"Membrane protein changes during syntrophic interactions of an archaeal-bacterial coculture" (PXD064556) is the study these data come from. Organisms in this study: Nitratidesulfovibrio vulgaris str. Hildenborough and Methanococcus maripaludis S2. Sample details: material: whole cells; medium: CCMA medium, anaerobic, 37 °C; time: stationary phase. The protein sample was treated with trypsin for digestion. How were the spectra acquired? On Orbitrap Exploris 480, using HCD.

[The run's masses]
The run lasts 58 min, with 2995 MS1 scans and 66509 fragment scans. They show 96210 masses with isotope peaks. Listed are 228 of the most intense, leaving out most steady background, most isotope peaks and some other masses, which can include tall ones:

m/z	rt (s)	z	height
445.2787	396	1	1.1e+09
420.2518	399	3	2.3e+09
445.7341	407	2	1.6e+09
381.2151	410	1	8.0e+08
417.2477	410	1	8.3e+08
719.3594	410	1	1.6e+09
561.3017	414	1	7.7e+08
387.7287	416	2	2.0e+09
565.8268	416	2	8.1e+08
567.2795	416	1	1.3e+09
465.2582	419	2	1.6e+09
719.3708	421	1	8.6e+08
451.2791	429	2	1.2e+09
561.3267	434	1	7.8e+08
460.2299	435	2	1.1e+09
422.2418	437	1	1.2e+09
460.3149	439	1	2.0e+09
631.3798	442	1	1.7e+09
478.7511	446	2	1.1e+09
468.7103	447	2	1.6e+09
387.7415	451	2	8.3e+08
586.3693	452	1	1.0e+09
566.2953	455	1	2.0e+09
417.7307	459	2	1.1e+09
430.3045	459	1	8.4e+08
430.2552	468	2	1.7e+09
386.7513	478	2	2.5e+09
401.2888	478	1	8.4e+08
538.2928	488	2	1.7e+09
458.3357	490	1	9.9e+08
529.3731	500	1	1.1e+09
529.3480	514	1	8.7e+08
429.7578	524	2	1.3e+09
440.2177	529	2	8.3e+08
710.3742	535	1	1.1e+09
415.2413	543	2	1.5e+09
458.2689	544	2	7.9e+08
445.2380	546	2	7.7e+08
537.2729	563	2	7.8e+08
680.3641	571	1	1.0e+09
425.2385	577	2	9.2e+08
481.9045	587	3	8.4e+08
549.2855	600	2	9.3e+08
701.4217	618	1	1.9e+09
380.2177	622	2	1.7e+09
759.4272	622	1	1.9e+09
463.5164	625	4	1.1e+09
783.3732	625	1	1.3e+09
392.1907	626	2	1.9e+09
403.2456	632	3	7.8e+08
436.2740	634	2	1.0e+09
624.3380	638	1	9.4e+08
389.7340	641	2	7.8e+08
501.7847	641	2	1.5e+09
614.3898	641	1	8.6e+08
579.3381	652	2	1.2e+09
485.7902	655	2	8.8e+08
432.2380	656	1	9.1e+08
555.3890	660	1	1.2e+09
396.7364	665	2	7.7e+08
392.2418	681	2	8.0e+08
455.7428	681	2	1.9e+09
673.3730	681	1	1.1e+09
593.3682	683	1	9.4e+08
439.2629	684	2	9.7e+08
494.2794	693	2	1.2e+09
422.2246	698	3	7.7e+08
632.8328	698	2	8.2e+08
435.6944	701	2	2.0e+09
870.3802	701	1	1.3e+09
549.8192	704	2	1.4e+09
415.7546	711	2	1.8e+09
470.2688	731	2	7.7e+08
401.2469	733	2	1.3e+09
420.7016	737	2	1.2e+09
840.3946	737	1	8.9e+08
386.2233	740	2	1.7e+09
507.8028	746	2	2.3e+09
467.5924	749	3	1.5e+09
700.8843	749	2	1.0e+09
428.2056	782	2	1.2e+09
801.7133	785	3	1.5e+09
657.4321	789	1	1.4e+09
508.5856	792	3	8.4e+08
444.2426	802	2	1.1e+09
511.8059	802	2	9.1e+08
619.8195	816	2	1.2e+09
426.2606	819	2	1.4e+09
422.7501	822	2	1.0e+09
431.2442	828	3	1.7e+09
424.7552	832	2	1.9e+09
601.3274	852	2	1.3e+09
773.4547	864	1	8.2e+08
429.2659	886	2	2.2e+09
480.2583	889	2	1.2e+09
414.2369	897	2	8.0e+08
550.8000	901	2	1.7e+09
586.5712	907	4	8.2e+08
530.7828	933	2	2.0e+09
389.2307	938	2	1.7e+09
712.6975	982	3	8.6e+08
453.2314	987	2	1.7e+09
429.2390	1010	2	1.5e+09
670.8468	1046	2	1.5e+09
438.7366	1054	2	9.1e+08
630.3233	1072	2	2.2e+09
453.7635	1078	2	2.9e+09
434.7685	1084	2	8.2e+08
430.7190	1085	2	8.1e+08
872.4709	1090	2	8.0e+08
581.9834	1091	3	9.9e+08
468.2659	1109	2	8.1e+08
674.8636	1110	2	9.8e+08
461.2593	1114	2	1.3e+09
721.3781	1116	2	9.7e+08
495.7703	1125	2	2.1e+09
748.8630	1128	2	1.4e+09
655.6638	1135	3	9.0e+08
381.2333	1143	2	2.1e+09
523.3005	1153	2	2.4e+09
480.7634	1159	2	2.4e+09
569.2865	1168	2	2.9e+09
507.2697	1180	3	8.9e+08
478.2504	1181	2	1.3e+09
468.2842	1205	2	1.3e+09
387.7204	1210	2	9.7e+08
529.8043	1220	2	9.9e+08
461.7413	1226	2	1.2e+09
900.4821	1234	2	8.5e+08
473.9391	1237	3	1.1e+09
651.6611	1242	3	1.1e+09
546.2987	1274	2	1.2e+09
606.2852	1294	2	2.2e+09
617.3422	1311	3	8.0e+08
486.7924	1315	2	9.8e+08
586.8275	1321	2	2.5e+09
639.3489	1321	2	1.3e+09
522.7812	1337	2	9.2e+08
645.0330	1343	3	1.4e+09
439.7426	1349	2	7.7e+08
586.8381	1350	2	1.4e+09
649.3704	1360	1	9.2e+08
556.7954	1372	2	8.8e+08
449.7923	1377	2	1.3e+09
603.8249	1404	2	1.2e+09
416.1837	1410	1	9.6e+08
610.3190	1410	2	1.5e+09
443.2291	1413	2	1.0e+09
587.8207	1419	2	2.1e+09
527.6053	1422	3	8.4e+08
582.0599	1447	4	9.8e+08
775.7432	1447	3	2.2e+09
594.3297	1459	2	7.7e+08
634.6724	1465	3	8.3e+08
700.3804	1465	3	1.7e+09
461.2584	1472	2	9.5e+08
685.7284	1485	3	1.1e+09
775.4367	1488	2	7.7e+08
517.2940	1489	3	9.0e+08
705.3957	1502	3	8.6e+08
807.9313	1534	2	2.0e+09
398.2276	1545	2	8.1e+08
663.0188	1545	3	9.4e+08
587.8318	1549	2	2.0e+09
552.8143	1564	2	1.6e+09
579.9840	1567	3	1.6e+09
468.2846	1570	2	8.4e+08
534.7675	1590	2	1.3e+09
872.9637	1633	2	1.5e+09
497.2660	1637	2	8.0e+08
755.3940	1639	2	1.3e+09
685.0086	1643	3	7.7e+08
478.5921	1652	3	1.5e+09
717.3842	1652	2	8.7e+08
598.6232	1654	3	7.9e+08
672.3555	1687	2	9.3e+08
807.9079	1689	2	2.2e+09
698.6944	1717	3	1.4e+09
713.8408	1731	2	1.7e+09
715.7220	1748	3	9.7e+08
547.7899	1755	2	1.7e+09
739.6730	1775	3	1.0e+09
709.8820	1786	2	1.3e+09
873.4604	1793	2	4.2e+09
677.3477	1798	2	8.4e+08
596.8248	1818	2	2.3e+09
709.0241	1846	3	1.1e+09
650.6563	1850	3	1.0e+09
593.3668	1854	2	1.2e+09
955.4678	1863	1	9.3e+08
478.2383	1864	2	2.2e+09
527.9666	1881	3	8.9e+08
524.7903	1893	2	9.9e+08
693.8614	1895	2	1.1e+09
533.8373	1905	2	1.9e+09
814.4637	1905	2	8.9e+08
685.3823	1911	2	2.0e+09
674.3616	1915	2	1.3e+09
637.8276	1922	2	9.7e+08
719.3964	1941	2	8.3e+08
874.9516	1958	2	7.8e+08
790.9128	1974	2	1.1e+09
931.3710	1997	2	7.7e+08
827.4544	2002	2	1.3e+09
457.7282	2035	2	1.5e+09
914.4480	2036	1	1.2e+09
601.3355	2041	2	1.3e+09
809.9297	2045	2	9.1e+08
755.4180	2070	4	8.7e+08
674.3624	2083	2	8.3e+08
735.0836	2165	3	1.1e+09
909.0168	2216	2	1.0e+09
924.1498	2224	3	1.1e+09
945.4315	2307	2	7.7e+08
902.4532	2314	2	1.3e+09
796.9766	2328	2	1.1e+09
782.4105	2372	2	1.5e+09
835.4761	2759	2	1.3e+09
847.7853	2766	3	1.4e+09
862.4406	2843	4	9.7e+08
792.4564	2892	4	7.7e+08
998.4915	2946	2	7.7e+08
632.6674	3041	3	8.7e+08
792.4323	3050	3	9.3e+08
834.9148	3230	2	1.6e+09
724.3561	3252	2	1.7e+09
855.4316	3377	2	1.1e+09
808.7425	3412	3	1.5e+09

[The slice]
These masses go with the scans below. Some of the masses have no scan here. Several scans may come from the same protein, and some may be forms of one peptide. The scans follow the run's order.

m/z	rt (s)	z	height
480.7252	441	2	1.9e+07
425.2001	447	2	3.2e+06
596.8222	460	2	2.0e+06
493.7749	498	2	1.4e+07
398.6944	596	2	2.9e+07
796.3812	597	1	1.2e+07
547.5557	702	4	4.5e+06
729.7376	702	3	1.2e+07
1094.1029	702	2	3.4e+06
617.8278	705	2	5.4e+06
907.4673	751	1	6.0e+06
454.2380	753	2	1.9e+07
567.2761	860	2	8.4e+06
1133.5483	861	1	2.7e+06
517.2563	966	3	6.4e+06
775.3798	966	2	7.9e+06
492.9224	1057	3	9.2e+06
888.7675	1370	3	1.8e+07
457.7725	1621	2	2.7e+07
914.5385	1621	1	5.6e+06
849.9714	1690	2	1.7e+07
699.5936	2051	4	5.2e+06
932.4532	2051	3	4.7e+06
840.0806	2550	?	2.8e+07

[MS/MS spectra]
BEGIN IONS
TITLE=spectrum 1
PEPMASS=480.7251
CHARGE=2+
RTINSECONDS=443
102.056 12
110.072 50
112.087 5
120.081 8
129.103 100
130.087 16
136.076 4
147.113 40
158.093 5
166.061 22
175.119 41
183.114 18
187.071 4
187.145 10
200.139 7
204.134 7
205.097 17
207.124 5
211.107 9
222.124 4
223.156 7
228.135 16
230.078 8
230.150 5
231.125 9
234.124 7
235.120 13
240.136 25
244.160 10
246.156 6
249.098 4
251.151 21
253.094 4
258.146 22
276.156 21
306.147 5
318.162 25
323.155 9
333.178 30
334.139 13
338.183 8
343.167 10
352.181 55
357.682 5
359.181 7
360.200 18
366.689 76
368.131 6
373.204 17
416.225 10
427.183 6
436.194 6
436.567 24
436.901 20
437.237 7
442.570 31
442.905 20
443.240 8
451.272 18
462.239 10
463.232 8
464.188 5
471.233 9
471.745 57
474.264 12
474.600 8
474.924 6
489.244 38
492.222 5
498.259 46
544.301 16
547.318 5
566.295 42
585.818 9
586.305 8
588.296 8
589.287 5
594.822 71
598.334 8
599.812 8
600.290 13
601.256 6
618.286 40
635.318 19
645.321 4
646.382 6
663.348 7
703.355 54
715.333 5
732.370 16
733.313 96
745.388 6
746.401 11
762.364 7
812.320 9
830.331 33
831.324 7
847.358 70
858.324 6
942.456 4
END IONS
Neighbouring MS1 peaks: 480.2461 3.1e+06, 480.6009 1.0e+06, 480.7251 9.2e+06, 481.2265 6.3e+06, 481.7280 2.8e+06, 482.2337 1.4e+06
Best candidate: LNDEENAR
Confidence in the match: confident, 99%
Other possibilities: none close
Protein: TPR domain protein (DVU_2070, Q72AC7, Nitratidesulfovibrio vulgaris)
Assignments:
Imm-E	102.06
Imm-R-NH3	112.09
y1-NH3	158.09
y1	175.12
a2	200.14
b2-NH3	211.11
b2	228.14
y2	246.16
y3	360.20
y4-H2O	471.23
y4	489.24
y5	618.29
y6	733.31
y7-NH3	830.33
y7	847.36

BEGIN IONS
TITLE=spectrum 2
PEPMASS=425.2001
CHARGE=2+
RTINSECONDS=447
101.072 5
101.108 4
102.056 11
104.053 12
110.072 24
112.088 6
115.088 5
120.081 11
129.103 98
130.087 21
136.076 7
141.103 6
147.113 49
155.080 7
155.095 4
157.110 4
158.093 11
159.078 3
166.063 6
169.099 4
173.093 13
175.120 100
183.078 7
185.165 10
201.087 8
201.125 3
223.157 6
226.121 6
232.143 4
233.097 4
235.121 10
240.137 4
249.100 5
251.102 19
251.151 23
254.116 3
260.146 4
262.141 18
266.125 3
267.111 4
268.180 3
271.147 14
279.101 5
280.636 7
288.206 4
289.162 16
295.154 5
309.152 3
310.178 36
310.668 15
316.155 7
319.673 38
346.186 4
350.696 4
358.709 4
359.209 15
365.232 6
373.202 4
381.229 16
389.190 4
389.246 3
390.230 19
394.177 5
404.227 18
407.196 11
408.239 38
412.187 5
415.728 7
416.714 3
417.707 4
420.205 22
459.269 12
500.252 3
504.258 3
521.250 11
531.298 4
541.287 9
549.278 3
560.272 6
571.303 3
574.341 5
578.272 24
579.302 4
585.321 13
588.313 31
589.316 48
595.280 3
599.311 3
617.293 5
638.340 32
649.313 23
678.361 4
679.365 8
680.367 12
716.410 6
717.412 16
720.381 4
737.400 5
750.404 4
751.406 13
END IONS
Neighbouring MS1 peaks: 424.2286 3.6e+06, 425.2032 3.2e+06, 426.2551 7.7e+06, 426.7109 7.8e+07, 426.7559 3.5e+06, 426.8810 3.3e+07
Best candidate: EAAGTMGGR
Confidence in the match: confident, 99%
Other possibilities: none close
Protein: TPR domain protein (DVU_2070, Q72AC7, Nitratidesulfovibrio vulgaris)
Assignments:
a1	102.06
Imm-M	104.05
Imm-R-NH3	112.09
y1-H2O	157.11
y1-NH3	158.09
a2	173.09
y1	175.12
b2-H2O	183.08
b2	201.09
y2	232.14
b3-H2O	254.12
y6-H2O++	280.64
y3	289.16
y7-H2O++	316.16
b5-H2O	412.19
y4	420.21
y5	521.25
y6-H2O	560.27
y6	578.27
y7	649.31

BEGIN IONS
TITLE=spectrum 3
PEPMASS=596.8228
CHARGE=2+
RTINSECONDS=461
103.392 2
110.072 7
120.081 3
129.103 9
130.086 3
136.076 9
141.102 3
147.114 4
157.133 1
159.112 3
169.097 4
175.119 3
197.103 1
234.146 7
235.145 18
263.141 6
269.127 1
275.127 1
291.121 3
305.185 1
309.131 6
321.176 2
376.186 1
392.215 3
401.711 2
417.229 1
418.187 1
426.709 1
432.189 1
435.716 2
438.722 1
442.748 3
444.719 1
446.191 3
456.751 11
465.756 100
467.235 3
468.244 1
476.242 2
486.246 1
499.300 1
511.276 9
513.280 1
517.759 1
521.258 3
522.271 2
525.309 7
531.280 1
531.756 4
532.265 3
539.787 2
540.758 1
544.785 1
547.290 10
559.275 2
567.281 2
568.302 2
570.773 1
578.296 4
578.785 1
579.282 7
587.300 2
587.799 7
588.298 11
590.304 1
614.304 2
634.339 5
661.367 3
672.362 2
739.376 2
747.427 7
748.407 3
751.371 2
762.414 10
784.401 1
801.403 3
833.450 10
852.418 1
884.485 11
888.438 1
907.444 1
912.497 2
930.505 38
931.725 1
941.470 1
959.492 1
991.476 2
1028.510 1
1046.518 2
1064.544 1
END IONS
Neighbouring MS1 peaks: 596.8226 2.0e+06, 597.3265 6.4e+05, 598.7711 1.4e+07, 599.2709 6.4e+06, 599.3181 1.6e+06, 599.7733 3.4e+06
Best candidate: VYPATSRPSSK
Confidence in the match: confident, 99%
Other possibilities: none close
Protein: TPR domain protein (DVU_2070, Q72AC7, Nitratidesulfovibrio vulgaris)
Assignments:
y1-H2O	129.10
y1-NH3	130.09
Imm-Y	136.08
int(PA-CO)	141.10
y1	147.11
int(PA)	169.10
y2	234.15
a2	235.15
b2	263.14
y3	321.18
y8++	417.23
y9-H2O++	456.75
y9++	465.76
int(PATSR)	513.28
y10++	547.29
y6	661.37
y7	762.41
y8	833.45
y9-H2O	912.50
y9	930.51
b9	959.49
b10-H2O	1028.51

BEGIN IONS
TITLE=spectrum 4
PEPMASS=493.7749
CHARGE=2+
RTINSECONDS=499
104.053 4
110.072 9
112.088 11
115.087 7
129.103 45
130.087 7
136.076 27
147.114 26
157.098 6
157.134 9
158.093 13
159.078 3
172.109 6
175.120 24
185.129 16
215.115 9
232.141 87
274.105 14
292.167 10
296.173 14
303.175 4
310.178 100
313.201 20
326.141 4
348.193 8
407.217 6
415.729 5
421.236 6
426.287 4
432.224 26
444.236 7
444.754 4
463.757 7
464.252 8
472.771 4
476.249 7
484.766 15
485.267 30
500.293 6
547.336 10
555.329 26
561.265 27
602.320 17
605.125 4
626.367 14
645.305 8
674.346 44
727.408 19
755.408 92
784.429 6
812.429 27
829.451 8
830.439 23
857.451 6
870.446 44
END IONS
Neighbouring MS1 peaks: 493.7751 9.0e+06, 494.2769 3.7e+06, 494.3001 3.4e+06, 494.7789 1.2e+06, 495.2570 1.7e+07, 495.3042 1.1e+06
Best candidate: VGRLEAEGR
Confidence in the match: confident, 99%
Other possibilities: none close
Protein: TPR domain protein (DVU_2070, Q72AC7, Nitratidesulfovibrio vulgaris)
Assignments:
Imm-R-NH3	112.09
a2	129.10
b2	157.10
y1-NH3	158.09
y1	175.12
y2-NH3	215.12
y2	232.14
b3-NH3	296.17
b3	313.20
y7-NH3++	407.22
y7++	415.73
b4	426.29
y4	432.22
y8++	444.24
prec-H2O++	484.77
prec-NH3++	485.27
b5	555.33
y5	561.27
b6	626.37
y6	674.35
a7	727.41
b7	755.41
a8	784.43
b8	812.43
y7	830.44
y8-NH3	870.45

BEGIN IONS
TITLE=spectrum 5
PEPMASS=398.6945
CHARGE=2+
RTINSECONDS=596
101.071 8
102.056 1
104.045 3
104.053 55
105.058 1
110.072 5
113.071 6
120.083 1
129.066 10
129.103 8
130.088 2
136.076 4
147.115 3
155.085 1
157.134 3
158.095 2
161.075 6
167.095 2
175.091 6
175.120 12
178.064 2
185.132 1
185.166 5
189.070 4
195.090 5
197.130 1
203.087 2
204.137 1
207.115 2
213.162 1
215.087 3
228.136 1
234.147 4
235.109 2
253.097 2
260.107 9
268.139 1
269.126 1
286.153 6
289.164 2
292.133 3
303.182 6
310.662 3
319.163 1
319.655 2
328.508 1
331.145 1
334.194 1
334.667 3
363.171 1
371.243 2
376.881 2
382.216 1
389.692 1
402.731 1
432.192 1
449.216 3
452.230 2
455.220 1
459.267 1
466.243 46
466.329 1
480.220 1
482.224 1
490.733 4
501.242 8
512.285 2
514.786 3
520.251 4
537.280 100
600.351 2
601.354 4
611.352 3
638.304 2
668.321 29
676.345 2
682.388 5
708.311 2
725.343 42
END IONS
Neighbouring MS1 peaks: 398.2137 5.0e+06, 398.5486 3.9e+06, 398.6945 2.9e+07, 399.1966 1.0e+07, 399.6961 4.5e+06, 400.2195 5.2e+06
Best candidate: AGMAYQR
Confidence in the match: confident, 99%
Other possibilities: none close
Protein: TPR domain protein (DVU_2070, Q72AC7, Nitratidesulfovibrio vulgaris)
Assignments:
a2	101.07
Imm-M	104.05
Imm-M iso1	105.06
b2	129.07
Imm-Y	136.08
y1-NH3	158.10
int(GM-CO)	161.08
int(MA-CO)	175.09
y1	175.12
int(GM)	189.07
int(MA)	203.09
int(AY-CO)	207.12
int(AY)	235.11
b3	260.11
y2-NH3	286.15
y2	303.18
b4	331.15
y5++	334.67
int(AYQ)	363.17
prec-H2O++	389.69
y3-NH3	449.22
y3	466.24
y4-NH3	520.25
y4	537.28
y5	668.32
y6-NH3	708.31
y6	725.34

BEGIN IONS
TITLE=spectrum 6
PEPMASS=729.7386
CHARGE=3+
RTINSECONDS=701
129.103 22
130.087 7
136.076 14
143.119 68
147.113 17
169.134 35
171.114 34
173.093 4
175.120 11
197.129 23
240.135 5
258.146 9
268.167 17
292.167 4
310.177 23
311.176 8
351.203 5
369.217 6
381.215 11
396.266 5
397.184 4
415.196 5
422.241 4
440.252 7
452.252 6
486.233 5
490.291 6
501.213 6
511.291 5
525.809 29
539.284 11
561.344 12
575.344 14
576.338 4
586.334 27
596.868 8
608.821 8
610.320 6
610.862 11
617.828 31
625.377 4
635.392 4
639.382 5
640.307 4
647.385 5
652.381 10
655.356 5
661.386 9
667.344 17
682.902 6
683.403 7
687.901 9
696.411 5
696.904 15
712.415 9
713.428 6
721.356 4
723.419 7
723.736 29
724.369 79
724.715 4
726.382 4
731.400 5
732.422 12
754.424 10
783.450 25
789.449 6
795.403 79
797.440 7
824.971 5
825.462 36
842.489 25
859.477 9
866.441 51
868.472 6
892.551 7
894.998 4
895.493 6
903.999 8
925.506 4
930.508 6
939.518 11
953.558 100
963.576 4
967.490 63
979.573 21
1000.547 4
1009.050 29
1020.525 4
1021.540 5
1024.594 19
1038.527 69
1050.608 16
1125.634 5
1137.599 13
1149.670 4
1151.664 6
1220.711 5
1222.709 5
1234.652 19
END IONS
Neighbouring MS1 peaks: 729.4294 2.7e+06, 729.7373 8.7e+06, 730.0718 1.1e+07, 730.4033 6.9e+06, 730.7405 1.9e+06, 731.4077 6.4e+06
Best candidate: AVSATRPAAKPVATAAGGASAAYK
Confidence in the match: confident, 99%
Other possibilities: none close
Protein: TPR domain protein (DVU_2070, Q72AC7, Nitratidesulfovibrio vulgaris)
Assignments:
y1-H2O	129.10
y1-NH3	130.09
Imm-Y	136.08
a2	143.12
y1	147.11
int(PV-CO)	169.13
b2	171.11
int(AT)	173.09
int(PV)	197.13
b3-H2O	240.14
b3	258.15
int(PVA)	268.17
y2-H2O	292.17
y2	310.18
b4-H2O	311.18
int(PVAT)	369.22
y3	381.22
int(PVATA)	440.25
y4	452.25
int(PVATAA)	511.29
b11++	525.81
y5	539.28
b12++	575.34
b6	586.33
y14-H2O++	608.82
y6	610.32
b13++	610.86
y14++	617.83
b14-H2O++	652.38
b14++	661.39
y7	667.34
b15-H2O++	687.90
b15++	696.90
b16-H2O++	723.42
prec-H2O+++	723.74
y8	724.37
b16++	732.42
b8	754.42
b18++	789.45
y9	795.40
b19++	824.97
b9	825.46
b20-H2O++	859.48
y10	866.44
b21-H2O++	895.00
b21-NH3++	895.49
b21++	904.00
b22-H2O++	930.51
b22++	939.52
b10	953.56
y11	967.49
y22++	1009.05
y12-H2O	1020.53
y12	1038.53
b11	1050.61
y13	1137.60
b12	1149.67
b13	1220.71
y14	1234.65

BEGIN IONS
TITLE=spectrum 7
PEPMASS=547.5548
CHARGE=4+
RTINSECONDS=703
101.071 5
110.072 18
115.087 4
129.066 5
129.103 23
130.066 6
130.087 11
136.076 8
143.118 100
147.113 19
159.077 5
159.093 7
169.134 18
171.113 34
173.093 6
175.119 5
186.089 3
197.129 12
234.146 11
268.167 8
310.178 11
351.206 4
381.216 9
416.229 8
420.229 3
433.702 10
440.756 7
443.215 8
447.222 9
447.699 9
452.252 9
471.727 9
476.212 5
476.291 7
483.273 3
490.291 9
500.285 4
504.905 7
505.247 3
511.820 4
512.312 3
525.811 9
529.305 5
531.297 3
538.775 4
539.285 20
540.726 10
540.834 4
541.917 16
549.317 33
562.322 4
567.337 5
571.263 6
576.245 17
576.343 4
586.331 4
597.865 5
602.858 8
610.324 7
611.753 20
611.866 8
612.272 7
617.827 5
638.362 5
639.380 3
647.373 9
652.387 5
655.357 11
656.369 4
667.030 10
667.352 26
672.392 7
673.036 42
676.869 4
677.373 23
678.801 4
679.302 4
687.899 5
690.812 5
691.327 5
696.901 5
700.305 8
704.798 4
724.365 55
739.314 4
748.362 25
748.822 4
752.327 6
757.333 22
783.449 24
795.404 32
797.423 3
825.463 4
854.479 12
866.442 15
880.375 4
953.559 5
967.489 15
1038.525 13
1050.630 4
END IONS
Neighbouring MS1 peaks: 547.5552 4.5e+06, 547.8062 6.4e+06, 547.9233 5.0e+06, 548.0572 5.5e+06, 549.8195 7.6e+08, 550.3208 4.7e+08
The same neutral mass as scan 6, at another charge and at about the same time. Recurring here: that scan's y6, y7, y8, y9, y10, y11, y12 and y14++.
Best candidate: AVSATRPAAKPVATAAGGASAAYK
Confidence in the match: confident, 99%
Other possibilities: none close
Protein: TPR domain protein (DVU_2070, Q72AC7, Nitratidesulfovibrio vulgaris)
Assignments:
int(AG-CO)	101.07
int(AG)	129.07
y1-H2O	129.10
y1-NH3	130.09
Imm-Y	136.08
a2	143.12
y1	147.11
int(SA)	159.08
int(PV-CO)	169.13
b2	171.11
int(AT)	173.09
int(AGG)	186.09
int(PV)	197.13
int(PVA)	268.17
y2	310.18
y3	381.22
int(SATR)	416.23
y4	452.25
y21++++	483.27
b11++	525.81
y5	539.29
b6	586.33
y6	610.32
y14++	617.83
b14-H2O++	652.39
y7	667.35
y22+++	673.04
b15-H2O++	687.90
b15++	696.90
y8	724.37
y9	795.40
b9	825.46
y10	866.44
b10	953.56
y11	967.49
y12	1038.53

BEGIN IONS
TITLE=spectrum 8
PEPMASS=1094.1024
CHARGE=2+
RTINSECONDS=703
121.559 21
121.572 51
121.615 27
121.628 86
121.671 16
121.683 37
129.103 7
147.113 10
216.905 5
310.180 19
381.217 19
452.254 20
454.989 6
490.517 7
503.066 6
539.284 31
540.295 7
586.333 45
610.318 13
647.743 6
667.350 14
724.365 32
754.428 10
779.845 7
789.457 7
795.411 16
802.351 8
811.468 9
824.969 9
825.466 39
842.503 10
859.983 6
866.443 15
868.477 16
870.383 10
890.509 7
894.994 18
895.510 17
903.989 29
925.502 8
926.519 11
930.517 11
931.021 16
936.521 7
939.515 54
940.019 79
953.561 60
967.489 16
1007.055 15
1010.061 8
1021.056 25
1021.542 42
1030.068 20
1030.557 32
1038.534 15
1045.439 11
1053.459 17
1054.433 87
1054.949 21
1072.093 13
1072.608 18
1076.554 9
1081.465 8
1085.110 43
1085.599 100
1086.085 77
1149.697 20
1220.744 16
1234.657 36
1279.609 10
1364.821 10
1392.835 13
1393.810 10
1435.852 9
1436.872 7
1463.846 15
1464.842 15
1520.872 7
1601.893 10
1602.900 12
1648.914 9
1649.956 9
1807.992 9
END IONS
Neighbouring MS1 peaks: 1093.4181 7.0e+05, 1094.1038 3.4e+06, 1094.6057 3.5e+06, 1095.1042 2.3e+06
Same neutral mass as scan 7, in a different charge state and at about the same time. Recurring here: that scan's y5, y6, y7, y8, y9, y10, y11 and y12.
Best candidate: AVSATRPAAKPVATAAGGASAAYK
Confidence in the match: confident, 99%
Other possibilities: none close
Protein: TPR domain protein (DVU_2070, Q72AC7, Nitratidesulfovibrio vulgaris)
Assignments:
y1-H2O	129.10
y1	147.11
y2	310.18
y3	381.22
y4	452.25
y5	539.28
b6	586.33
y6	610.32
y7	667.35
y8	724.37
b8	754.43
b18++	789.46
y9	795.41
b19++	824.97
b9	825.47
b20-NH3++	859.98
y10	866.44
b20++	868.48
b21-H2O++	894.99
b21++	903.99
b22-H2O++	930.52
b22-NH3++	931.02
b10-NH3	936.52
b22++	939.52
b22++ iso1	940.02
b10	953.56
y11	967.49
b23++	1021.06
y12	1038.53
prec-H2O++	1085.11
prec-NH3++	1085.60
b12	1149.70
b13	1220.74
y14	1234.66
a15	1364.82
b15	1392.84
a16	1435.85
b16	1463.85
b16 iso1	1464.84
b17	1520.87
y18	1601.89
y18 iso1	1602.90
b19	1648.91

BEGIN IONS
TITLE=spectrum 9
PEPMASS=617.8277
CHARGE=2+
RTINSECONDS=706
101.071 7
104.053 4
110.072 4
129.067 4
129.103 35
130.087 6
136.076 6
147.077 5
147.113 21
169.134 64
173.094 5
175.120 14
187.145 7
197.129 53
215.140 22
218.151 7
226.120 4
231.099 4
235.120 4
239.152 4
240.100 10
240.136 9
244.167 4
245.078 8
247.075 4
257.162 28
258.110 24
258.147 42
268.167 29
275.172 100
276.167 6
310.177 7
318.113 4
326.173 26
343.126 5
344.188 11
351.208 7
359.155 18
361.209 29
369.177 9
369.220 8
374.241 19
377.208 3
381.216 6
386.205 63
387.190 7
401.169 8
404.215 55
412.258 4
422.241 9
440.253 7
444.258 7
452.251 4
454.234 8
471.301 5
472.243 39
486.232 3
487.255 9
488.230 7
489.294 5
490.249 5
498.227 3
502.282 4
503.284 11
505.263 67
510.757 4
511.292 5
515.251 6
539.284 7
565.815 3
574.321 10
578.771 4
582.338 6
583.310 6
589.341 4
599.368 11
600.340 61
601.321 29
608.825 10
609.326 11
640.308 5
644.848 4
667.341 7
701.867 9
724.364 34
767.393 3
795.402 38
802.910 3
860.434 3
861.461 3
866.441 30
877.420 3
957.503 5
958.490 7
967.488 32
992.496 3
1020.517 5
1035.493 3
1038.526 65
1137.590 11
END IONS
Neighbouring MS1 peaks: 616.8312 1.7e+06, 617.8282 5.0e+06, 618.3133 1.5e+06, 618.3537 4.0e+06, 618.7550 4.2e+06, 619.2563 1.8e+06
Compared with scan 7, the neutral mass is about 952.55 Da lighter. Shared peaks include that scan's y4, y5, y7, y8, y9, y10, y11 and y12.
Best candidate: PVATAAGGASAAYK
Confidence in the match: confident, 99%
Other possibilities: none close
Protein: TPR domain protein (DVU_2070, Q72AC7, Nitratidesulfovibrio vulgaris)
Assignments:
y1-H2O	129.10
y1-NH3	130.09
Imm-Y	136.08
y1	147.11
a2	169.13
b2	197.13
b3	268.17
y2	310.18
b4-H2O	351.21
y3	381.22
a5	412.26
b5-H2O	422.24
b5	440.25
y4	452.25
y12-H2O++	510.76
b6	511.29
y5	539.28
prec-H2O++	608.83
prec-H2O++ iso1	609.33
y7	667.34
y8	724.36
y9	795.40
y10	866.44
y11	967.49
y12-H2O	1020.52
y12	1038.53
y13	1137.59

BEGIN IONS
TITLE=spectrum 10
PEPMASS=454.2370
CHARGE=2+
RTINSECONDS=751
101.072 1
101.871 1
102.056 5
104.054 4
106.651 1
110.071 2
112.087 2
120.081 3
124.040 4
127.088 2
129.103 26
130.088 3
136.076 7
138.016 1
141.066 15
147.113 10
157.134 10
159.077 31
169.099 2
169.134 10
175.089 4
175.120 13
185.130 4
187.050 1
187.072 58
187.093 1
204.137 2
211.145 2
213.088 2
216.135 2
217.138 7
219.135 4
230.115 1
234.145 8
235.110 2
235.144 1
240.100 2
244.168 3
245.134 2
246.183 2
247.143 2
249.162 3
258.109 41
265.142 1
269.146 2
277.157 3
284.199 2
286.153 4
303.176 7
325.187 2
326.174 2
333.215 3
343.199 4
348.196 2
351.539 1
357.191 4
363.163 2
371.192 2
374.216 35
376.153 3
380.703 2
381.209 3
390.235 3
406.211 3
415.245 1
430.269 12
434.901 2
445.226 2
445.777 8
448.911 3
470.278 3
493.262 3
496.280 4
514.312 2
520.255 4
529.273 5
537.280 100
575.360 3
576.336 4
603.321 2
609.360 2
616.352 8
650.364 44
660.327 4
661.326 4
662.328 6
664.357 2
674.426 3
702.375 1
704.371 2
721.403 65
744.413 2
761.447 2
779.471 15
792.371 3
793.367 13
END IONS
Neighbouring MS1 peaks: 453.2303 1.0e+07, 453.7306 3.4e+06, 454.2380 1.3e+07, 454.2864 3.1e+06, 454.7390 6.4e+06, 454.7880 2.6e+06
Best candidate: GEALYAQR
Confidence in the match: confident, 99%
Other possibilities: none close
Protein: TPR domain protein (DVU_2070, Q72AC7, Nitratidesulfovibrio vulgaris)
Assignments:
Imm-Q	101.07
Imm-E	102.06
Imm-R-NH3	112.09
Imm-Y	136.08
int(AL-CO)	157.13
a2	159.08
y1	175.12
int(AL)	185.13
b2	187.07
a3	230.12
int(YA)	235.11
b3-H2O	240.10
int(LY-CO)	249.16
b3	258.11
y4++	269.15
int(LY)	277.16
y2-NH3	286.15
y2	303.18
a4	343.20
int(ALY)	348.20
y3-NH3	357.19
b4	371.19
y3	374.22
y4-NH3	520.26
y4	537.28
y5	650.36
y6-NH3	704.37
y6	721.40
Likely also present: KGIIYVSK [z=2] - y1 147.11, y2 234.15, y3 333.22, y4 496.28, b5 575.36, y5 609.36, b6 674.43, y7 779.47

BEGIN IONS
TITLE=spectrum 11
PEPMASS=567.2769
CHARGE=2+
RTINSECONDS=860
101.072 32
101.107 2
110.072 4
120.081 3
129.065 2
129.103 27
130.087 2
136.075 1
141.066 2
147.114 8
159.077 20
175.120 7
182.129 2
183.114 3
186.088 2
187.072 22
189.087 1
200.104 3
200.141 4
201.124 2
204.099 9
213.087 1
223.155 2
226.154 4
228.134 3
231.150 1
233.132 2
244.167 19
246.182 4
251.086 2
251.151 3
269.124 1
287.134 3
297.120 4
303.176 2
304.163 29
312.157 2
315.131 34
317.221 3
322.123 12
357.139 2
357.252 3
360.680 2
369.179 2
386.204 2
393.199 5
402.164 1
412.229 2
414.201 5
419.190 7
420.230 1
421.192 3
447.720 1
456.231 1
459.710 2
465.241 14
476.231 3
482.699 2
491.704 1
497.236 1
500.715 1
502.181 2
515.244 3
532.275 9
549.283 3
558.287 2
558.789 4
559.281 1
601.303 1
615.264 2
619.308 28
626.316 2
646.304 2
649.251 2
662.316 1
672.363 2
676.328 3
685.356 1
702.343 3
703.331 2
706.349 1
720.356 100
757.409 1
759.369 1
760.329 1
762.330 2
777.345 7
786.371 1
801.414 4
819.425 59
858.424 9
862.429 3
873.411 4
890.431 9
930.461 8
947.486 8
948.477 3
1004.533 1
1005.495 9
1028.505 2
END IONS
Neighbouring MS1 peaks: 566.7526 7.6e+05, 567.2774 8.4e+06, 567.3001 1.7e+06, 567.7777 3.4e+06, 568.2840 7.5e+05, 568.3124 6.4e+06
Best candidate: DAQVTSLDER
Confidence in the match: confident, 99%
Other possibilities: none close
Protein: TPR domain protein (DVU_2070, Q72AC7, Nitratidesulfovibrio vulgaris)
Assignments:
Imm-Q	101.07
a2	159.08
y1	175.12
int(VT-H2O)	183.11
b2	187.07
int(TS)	189.09
int(AQ)	200.10
int(QV-CO)	200.14
int(VT)	201.12
int(QV)	228.13
a3	287.13
b3-H2O	297.12
y2	304.16
b3	315.13
y6++	360.68
a4	386.20
y3-NH3	402.16
b4	414.20
y3	419.19
y8-H2O++	465.24
b5-H2O	497.24
b5	515.24
y4	532.28
y5-H2O	601.30
y5	619.31
y6-H2O	702.34
y6-NH3	703.33
y6	720.36
y7-H2O	801.41
y7	819.43
y8-NH3	930.46
y8	947.49
Likely also present: KFGEAEDIPK [z=2] - y1 147.11, y2 244.17, y3 357.25, b6 662.32, y6 672.36, b7 777.35, y8 858.42, b8 890.43, y9 1005.50

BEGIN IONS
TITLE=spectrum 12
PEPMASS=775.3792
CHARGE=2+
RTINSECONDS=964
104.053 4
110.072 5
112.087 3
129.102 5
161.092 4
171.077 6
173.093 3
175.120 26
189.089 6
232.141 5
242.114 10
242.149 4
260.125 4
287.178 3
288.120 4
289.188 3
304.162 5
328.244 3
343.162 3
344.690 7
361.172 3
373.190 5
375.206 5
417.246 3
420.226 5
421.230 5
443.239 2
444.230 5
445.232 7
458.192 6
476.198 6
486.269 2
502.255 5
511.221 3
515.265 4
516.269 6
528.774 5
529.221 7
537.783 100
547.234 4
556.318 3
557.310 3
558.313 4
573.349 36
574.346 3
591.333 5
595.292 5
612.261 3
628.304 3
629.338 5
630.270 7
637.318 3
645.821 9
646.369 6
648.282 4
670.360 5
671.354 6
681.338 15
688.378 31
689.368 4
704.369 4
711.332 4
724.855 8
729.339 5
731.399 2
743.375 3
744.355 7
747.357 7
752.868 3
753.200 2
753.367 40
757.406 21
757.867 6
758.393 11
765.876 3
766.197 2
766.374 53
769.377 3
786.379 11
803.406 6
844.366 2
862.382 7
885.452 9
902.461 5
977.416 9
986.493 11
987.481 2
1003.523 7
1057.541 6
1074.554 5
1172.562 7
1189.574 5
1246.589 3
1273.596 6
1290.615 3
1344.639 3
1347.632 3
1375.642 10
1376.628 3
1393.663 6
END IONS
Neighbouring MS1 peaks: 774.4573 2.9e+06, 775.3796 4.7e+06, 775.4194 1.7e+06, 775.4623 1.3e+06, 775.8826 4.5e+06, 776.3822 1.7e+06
Best candidate: TSATDATVDDLRER
Confidence in the match: confident, 99%
Other possibilities: none close
Protein: TPR domain protein (DVU_2070, Q72AC7, Nitratidesulfovibrio vulgaris)
Assignments:
Imm-R-NH3	112.09
a2	161.09
b2-H2O	171.08
int(AT)	173.09
y1	175.12
b2	189.09
b3-H2O	242.11
b3	260.13
int(ATD)	288.12
y2	304.16
b4-H2O	343.16
b4	361.17
y3-NH3	443.24
b5-H2O	458.19
b5	476.20
y8++	502.26
y9-H2O++	528.77
b6-H2O	529.22
y9++	537.78
b6	547.23
y4-NH3	556.32
y4	573.35
y10++	595.29
b7-H2O	630.27
y11++	645.82
b7	648.28
y5-H2O	670.36
y5-NH3	671.35
y12++	681.34
y5	688.38
y13++	724.86
b8-H2O	729.34
b8	747.36
prec-H2O++	766.37
y6-NH3	786.38
y6	803.41
b9-H2O	844.37
b9	862.38
y7-NH3	885.45
y7	902.46
b10	977.42
y8-NH3	986.49
y8	1003.52
y9-NH3	1057.54
y9	1074.55
y10-NH3	1172.56
y10	1189.57
b12	1246.59
y11-NH3	1273.60
y11	1290.62
y12-NH3	1344.64
b13	1375.64

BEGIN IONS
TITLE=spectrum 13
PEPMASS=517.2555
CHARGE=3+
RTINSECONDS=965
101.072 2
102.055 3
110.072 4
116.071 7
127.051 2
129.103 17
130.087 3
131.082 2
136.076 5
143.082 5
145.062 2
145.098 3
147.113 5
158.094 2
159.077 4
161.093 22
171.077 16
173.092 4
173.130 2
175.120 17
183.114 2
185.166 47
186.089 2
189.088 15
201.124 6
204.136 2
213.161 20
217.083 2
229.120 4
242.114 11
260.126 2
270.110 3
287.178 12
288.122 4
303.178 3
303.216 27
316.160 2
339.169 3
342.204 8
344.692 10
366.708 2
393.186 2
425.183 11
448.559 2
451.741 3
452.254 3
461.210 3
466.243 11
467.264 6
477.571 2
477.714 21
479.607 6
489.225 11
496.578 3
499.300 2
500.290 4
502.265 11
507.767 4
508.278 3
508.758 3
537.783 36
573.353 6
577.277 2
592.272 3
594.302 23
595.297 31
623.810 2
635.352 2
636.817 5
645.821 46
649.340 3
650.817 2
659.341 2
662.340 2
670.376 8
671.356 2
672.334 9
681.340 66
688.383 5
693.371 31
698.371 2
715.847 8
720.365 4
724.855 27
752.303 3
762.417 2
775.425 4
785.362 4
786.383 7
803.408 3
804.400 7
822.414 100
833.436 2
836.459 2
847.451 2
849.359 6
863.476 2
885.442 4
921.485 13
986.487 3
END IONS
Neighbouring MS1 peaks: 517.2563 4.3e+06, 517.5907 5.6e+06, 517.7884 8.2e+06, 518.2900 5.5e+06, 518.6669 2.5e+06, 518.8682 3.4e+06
The same neutral mass as scan 12, in a different charge state and at about the same time. The peaks in common include scan 12's y5, y6, y8++, y9++, y10++, y11++, y12++ and y13++.
Best candidate: TSATDATVDDLRER
Confidence in the match: confident, 99%
Other possibilities: none close
Protein: TPR domain protein (DVU_2070, Q72AC7, Nitratidesulfovibrio vulgaris)
Assignments:
Imm-E	102.06
int(SA-CO)	131.08
int(AT-CO)	145.10
y1-NH3	158.09
int(SA)	159.08
a2	161.09
b2-H2O	171.08
int(AT)	173.09
int(TV-CO)	173.13
y1	175.12
int(TV-H2O)	183.11
b2	189.09
int(TV)	201.12
int(TD)	217.08
int(DL)	229.12
b3-H2O	242.11
b3	260.13
int(ATD-H2O)	270.11
y4++	287.18
int(ATD)	288.12
y5++	344.69
y7++	451.74
y8++	502.27
y9++	537.78
y4	573.35
y10++	595.30
y11-H2O++	636.82
y11++	645.82
y5-NH3	671.36
y12-H2O++	672.33
y12++	681.34
y5	688.38
y13-H2O++	715.85
y13++	724.86
y6-NH3	786.38
y6	803.41
y7-NH3	885.44
y8-NH3	986.49
Likely also present: LVEVQYQR [z=2] - b2 213.16, y2 303.18, b3 342.20, y3 466.24, y4 594.30, y5 693.37, y6 822.41, y7 921.49

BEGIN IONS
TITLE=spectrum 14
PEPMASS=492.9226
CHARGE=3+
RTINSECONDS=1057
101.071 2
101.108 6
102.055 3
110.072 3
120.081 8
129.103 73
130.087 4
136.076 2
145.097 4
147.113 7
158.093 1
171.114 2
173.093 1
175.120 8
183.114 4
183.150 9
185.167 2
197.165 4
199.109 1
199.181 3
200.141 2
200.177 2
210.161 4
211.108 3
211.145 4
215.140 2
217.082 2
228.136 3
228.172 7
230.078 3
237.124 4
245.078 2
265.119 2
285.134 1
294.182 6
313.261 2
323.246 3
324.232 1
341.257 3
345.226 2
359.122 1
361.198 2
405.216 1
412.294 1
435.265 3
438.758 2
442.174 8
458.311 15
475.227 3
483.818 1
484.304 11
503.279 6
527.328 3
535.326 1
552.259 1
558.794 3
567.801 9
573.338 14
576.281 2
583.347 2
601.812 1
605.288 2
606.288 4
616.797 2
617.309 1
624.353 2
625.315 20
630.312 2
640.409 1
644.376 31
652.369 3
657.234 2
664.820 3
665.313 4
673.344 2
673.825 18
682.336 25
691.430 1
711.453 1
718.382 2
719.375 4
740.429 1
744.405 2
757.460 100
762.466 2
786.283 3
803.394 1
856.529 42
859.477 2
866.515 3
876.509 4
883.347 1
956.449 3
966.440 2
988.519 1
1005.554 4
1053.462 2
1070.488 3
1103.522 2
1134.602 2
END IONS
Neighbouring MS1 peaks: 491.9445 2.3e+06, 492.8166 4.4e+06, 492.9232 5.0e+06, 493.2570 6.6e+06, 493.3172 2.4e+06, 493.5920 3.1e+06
Against scan 1, the neutral mass is about 516.31 Da heavier. Recurring here: scan 1's b2. Moved by the same mass: that scan's y1 to 691.43 (y5 here), y2 to 762.47 (y6 here), y3 to 876.51 (y7 here), y4 to 1005.55 (y8 here), y5 to 1134.60 (y9 here).
Best candidate: LNDEENARLQFK
Confidence in the match: confident, 99%
Other possibilities: none close
Protein: TPR domain protein (DVU_2070, Q72AC7, Nitratidesulfovibrio vulgaris)
Assignments:
Imm-Q	101.07
Imm-K	101.11
Imm-E	102.06
Imm-F	120.08
y1-H2O	129.10
y1-NH3	130.09
y1	147.11
a2	200.14
b2-NH3	211.11
b2	228.14
y2	294.18
int(NDE)	359.12
y3-NH3	405.22
y7++	438.76
y8++	503.28
y4	535.33
y9-H2O++	558.79
y9++	567.80
y10-NH3++	616.80
y10++	625.32
y11-NH3++	673.83
y11++	682.34
y5	691.43
y6	762.47
y7-NH3	859.48
y7	876.51
y8-NH3	988.52
y8	1005.55
y9	1134.60
Likely also present: KVLADLAVR [z=2] - y1 175.12, b2 228.17, b3 341.26, y3 345.23, b4 412.29, y4 458.31, y5 573.34, b6 640.41, y6 644.38, y7 757.46, y8 856.53

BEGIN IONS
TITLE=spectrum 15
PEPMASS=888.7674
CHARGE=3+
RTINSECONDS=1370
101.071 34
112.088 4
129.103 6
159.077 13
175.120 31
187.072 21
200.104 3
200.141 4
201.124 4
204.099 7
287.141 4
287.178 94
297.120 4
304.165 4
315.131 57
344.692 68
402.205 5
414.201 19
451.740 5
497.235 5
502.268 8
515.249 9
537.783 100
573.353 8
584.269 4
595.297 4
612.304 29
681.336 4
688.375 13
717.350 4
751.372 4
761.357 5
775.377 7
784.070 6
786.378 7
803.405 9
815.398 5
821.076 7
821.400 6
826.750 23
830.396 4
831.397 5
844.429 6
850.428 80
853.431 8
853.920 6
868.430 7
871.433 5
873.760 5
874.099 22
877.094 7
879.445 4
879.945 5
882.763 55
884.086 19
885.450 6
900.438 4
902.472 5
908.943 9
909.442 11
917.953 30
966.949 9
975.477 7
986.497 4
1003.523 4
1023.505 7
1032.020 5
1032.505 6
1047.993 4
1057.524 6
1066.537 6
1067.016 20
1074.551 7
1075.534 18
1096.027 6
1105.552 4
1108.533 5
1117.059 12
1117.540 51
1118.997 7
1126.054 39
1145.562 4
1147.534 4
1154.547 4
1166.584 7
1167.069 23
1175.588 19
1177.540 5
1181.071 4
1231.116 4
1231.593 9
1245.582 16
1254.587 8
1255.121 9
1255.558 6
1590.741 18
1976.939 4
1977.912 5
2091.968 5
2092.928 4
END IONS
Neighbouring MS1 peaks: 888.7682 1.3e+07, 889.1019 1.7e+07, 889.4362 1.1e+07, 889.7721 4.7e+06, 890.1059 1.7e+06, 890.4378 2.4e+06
Relative to scan 13, this peptide measures about 1114.54 Da heavier. Shared peaks include scan 13's y5, y5++, y6, y7++, y8++, y9++, y10++ and y12++.
Best candidate: DAQVTSLDERTSATDATVDDLRER
Confidence in the match: confident, 99%
Other possibilities: none close
Protein: TPR domain protein (DVU_2070, Q72AC7, Nitratidesulfovibrio vulgaris)
Assignments:
Imm-Q	101.07
Imm-R-NH3	112.09
a2	159.08
y1	175.12
b2	187.07
int(AQ)	200.10
int(VT)	201.12
a3	287.14
y4++	287.18
b3-H2O	297.12
y2	304.17
b3	315.13
y5++	344.69
y6++	402.21
b4	414.20
y7++	451.74
b5-H2O	497.24
y8++	502.27
b5	515.25
y9++	537.78
y4	573.35
b6-H2O	584.27
y10++	595.30
y12++	681.34
y5	688.38
y14++	775.38
y6-NH3	786.38
y6	803.41
y22+++	826.75
b8	830.40
b16++	831.40
y15-H2O++	844.43
y23+++	850.43
y15++	853.43
prec-H2O+++	882.76
y7-NH3	885.45
y7	902.47
y16-H2O++	908.94
y16-NH3++	909.44
y16++	917.95
y17-NH3++	966.95
y17++	975.48
y8-NH3	986.50
y8	1003.52
y18-NH3++	1023.51
y18++	1032.02
y9-NH3	1057.52
y19-H2O++	1066.54
y19-NH3++	1067.02
y9	1074.55
y19++	1075.53
y20-H2O++	1117.06
y20-NH3++	1117.54
y20++	1126.05
y21-H2O++	1166.58
y21-NH3++	1167.07
y21++	1175.59
b22++	1181.07
y22-NH3++	1231.12
b23++	1245.58
b15	1590.74
b19	1976.94
b20	2091.97

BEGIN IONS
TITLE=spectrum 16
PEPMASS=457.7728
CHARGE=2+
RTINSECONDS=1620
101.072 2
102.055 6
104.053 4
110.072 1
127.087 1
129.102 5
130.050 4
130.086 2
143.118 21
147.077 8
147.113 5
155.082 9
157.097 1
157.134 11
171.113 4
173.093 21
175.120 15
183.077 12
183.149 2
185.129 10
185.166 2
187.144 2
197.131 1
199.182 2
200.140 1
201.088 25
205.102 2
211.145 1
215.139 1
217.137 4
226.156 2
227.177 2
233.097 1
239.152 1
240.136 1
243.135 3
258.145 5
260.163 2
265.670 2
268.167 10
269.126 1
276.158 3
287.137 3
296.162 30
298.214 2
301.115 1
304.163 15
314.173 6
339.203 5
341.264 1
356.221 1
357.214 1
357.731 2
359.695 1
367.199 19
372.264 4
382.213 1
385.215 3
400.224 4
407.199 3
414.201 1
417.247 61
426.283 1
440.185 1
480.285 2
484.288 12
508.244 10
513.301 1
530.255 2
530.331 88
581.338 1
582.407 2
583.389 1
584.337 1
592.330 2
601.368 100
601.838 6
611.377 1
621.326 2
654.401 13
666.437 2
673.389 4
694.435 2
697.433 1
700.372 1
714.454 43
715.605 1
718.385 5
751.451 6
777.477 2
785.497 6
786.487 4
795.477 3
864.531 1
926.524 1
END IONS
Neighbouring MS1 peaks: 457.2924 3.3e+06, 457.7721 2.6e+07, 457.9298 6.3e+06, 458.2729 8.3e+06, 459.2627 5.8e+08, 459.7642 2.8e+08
Best candidate: EALALLER
Confidence in the match: confident, 99%
Other possibilities: none close
Protein: TPR domain protein (DVU_2070, Q72AC7, Nitratidesulfovibrio vulgaris)
Assignments:
a1	102.06
int(AL-CO)	157.13
a2	173.09
y1	175.12
b2-H2O	183.08
int(AL)	185.13
int(LL-CO)	199.18
b2	201.09
int(LE-CO)	215.14
int(LL)	227.18
int(LE)	243.14
y4++	265.67
y2-NH3	287.14
b3-H2O	296.16
int(LAL)	298.21
y2	304.16
b3	314.17
int(LLE)	356.22
y6++	357.73
b4-H2O	367.20
y3-NH3	400.22
y3	417.25
b5-H2O	480.29
y4-NH3	513.30
y4	530.33
y5	601.37
b6	611.38
y6-NH3	697.43
y6	714.45
y7	785.50
Likely also present: GIVRIDPLTMEK [z=3] - y1 147.11, b2 171.11, y2 276.16, y3 407.20, b4 426.28, y4 508.24, b6 654.40, y6 718.39, b7 751.45, b8 864.53

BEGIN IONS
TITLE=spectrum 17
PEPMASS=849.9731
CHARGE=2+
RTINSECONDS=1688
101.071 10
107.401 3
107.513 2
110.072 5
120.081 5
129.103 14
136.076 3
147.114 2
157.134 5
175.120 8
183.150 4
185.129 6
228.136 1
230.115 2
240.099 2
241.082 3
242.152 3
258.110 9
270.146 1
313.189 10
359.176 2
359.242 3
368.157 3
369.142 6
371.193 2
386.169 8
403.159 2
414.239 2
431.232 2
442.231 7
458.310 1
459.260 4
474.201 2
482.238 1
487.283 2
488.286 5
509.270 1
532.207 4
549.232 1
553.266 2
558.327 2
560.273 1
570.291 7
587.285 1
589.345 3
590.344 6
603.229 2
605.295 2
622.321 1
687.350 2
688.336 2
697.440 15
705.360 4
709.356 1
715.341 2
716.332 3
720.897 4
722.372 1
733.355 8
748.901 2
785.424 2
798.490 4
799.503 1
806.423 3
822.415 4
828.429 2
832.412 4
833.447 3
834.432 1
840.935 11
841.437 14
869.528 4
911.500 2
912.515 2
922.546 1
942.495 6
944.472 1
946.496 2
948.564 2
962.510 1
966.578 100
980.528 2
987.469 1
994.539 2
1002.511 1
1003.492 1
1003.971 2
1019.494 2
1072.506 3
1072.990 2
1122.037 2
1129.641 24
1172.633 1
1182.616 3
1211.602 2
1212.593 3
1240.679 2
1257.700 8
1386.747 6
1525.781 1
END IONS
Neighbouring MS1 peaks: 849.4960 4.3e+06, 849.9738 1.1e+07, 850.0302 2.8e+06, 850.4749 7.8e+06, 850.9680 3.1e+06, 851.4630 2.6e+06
Best candidate: ALQEQYPATPAAVLAR
Confidence in the match: probable, 90%
Other possibilities: none close
Protein: TPR domain protein (DVU_2070, Q72AC7, Nitratidesulfovibrio vulgaris)
Assignments:
Imm-Q	101.07
Imm-Y	136.08
a2	157.13
y1	175.12
b2	185.13
int(QE-CO)	230.12
int(QE-H2O)	240.10
int(LQ)	242.15
int(QE)	258.11
int(PAT)	270.15
b3	313.19
y3	359.24
int(QEQ-H2O)	368.16
int(LQE)	371.19
int(QEQ)	386.17
a4	414.24
b4	442.23
y4	458.31
int(PATPAA)	509.27
int(QEQY)	549.23
b5-NH3	553.27
b5	570.29
y7	697.44
a6	705.36
b6-H2O	715.34
b6-NH3	716.33
b6	733.36
y14-H2O++	748.90
y8	798.49
y9	869.53
y10-H2O	948.56
y10	966.58
y11	1129.64
y12-NH3	1240.68
y12	1257.70
y13	1386.75

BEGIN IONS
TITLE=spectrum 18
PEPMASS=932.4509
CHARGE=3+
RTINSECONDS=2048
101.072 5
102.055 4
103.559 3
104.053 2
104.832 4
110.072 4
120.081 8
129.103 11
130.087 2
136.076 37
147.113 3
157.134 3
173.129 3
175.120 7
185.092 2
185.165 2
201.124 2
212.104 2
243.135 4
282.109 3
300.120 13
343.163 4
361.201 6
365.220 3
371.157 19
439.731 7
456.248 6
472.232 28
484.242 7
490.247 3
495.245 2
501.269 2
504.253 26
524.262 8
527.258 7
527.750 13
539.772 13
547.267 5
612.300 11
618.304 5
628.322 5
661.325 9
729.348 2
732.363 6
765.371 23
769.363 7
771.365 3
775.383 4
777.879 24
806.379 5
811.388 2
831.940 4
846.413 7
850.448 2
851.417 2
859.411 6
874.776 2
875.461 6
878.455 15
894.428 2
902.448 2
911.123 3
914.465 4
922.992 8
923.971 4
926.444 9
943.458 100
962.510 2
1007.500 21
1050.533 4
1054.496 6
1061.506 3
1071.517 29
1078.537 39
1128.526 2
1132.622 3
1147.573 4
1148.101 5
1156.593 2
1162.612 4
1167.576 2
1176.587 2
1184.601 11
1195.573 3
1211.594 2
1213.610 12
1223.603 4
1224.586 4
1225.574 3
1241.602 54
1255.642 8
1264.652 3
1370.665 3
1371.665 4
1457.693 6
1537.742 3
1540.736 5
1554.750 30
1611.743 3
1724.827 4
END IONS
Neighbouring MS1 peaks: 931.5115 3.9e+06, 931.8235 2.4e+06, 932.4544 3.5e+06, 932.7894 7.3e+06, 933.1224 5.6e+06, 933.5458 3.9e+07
Best candidate: QRFDAFIEAYPSDALQPNAHYWR
Confidence in the match: confident, 98%
Other possibilities: none close
Protein: TPR domain protein (DVU_2070, Q72AC7, Nitratidesulfovibrio vulgaris)
Assignments:
a1	101.07
Imm-E	102.06
Imm-H	110.07
Imm-F	120.08
Imm-Y	136.08
y1	175.12
int(PS)	185.09
int(PN)	212.10
int(IE)	243.14
int(PSD-H2O)	282.11
int(PSD)	300.12
y2	361.20
int(PSDA)	371.16
b7++	439.73
y7++	472.23
int(PSDAL)	484.24
int(RFDA)	490.25
b8-H2O++	495.25
b8++	504.25
y3	524.26
y8-NH3++	527.75
b9++	539.77
b4	547.27
b10-H2O++	612.30
b5	618.30
y10++	628.32
y4	661.33
y12++	729.35
y5	732.36
b6	765.37
y13-NH3++	769.36
y13++	777.88
b14++	806.38
y14++	859.41
b7	878.46
prec-H2O+++	926.44
y7	943.46
b8	1007.50
y8-NH3	1054.50
b9-NH3	1061.51
y8	1071.52
b9	1078.54
y9-NH3	1167.58
y9	1184.60
a10	1213.61
b10	1241.60
y10	1255.64
y11	1370.67
y11 iso1	1371.67
y12	1457.69
y13	1554.75
b14	1611.74
b15	1724.83

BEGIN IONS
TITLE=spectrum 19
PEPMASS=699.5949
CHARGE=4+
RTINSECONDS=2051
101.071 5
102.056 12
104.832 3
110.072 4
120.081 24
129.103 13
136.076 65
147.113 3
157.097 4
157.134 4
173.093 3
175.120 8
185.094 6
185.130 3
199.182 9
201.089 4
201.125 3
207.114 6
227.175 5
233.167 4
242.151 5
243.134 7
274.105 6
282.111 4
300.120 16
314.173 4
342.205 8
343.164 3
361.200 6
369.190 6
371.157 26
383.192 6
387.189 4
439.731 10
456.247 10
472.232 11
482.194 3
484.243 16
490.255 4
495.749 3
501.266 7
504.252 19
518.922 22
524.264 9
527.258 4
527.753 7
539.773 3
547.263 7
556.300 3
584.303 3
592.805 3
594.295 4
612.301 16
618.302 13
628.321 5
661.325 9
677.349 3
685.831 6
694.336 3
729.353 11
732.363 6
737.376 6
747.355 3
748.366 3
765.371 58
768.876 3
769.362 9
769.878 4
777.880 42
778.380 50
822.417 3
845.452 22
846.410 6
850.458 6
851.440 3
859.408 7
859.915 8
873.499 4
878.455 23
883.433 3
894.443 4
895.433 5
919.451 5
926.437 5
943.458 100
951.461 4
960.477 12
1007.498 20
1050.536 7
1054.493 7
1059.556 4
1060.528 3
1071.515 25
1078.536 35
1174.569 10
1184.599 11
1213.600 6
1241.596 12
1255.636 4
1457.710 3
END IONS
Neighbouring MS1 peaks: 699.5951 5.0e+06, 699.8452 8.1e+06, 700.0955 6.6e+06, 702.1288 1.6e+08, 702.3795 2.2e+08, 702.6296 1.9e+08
The same neutral mass as scan 18, at another charge and at about the same time. Recurring here: scan 18's y8, y9, y10, y10++, y12, y12++, y13++ and y14++.
Best candidate: QRFDAFIEAYPSDALQPNAHYWR
Confidence in the match: confident, 99%
Other possibilities: none close
Protein: TPR domain protein (DVU_2070, Q72AC7, Nitratidesulfovibrio vulgaris)
Assignments:
a1	101.07
Imm-E	102.06
Imm-H	110.07
Imm-F	120.08
Imm-Y	136.08
int(PS-CO)	157.10
int(AL-CO)	157.13
int(EA-CO)	173.09
y1	175.12
int(PS)	185.09
int(AL)	185.13
int(EA)	201.09
int(LQ)	242.15
int(IE)	243.13
int(SDA)	274.11
int(PSD-H2O)	282.11
int(PSD)	300.12
int(IEA)	314.17
y2	361.20
int(PSDA)	371.16
b6++	383.19
int(SDAL)	387.19
b7++	439.73
y7++	472.23
int(PSDAL)	484.24
b8++	504.25
y13+++	518.92
y3	524.26
y8-NH3++	527.75
b9++	539.77
b4	547.26
y9++	592.81
b10-H2O++	612.30
b5	618.30
y10++	628.32
y4	661.33
y11++	685.83
y12++	729.35
y5	732.36
a6	737.38
b6-H2O	747.36
b6	765.37
y13-H2O++	768.88
y13-NH3++	769.36
y13++	777.88
y13++ iso1	778.38
y6	846.41
a7	850.46
y14++	859.41
y14++ iso1	859.92
b7	878.46
y7-NH3	926.44
y7	943.46
b8	1007.50
a9	1050.54
y8-NH3	1054.49
b9-H2O	1060.53
y8	1071.52
b9	1078.54
y9	1184.60
a10	1213.60
b10	1241.60
y10	1255.64
y12	1457.71

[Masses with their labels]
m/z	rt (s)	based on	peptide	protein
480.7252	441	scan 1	LNDEENAR	TPR domain protein (Q72AC7)
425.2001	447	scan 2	EAAGTMGGR	TPR domain protein (Q72AC7)
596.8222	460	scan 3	VYPATSRPSSK	TPR domain protein (Q72AC7)
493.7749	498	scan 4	VGRLEAEGR	TPR domain protein (Q72AC7)
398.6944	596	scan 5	AGMAYQR	TPR domain protein (Q72AC7)
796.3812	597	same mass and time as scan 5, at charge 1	AGMAYQR	TPR domain protein (Q72AC7)
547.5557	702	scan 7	AVSATRPAAKPVATAAGGASAAYK	TPR domain protein (Q72AC7)
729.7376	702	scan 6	AVSATRPAAKPVATAAGGASAAYK	TPR domain protein (Q72AC7)
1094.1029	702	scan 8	AVSATRPAAKPVATAAGGASAAYK	TPR domain protein (Q72AC7)
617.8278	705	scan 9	PVATAAGGASAAYK	TPR domain protein (Q72AC7)
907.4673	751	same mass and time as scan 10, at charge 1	GEALYAQR	TPR domain protein (Q72AC7)
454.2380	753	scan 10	GEALYAQR	TPR domain protein (Q72AC7)
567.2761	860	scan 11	DAQVTSLDER	TPR domain protein (Q72AC7)
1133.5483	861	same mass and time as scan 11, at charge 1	DAQVTSLDER	TPR domain protein (Q72AC7)
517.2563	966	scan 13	TSATDATVDDLRER	TPR domain protein (Q72AC7)
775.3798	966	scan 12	TSATDATVDDLRER	TPR domain protein (Q72AC7)
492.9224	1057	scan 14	LNDEENARLQFK	TPR domain protein (Q72AC7)
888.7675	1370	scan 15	DAQVTSLDERTSATDATVDDLRER	TPR domain protein (Q72AC7)
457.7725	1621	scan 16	EALALLER	TPR domain protein (Q72AC7)
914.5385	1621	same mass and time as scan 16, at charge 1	EALALLER	TPR domain protein (Q72AC7)
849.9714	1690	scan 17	ALQEQYPATPAAVLAR	TPR domain protein (Q72AC7)
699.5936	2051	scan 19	QRFDAFIEAYPSDALQPNAHYWR	TPR domain protein (Q72AC7)
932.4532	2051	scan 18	QRFDAFIEAYPSDALQPNAHYWR	TPR domain protein (Q72AC7)
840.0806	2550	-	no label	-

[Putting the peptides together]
- Scans 1, 2, 3, 4, 5, 6, 7, 8, 9, 10, 11, 12, 13, 14, 15, 16, 17, 18 and 19: 15 peptides of TPR domain protein (DVU_2070, Q72AC7, Nitratidesulfovibrio vulgaris). These scans cover residues 49-81, 89-97, 99-109, 119-150, 158-188 and 217-251 of its 257 residues.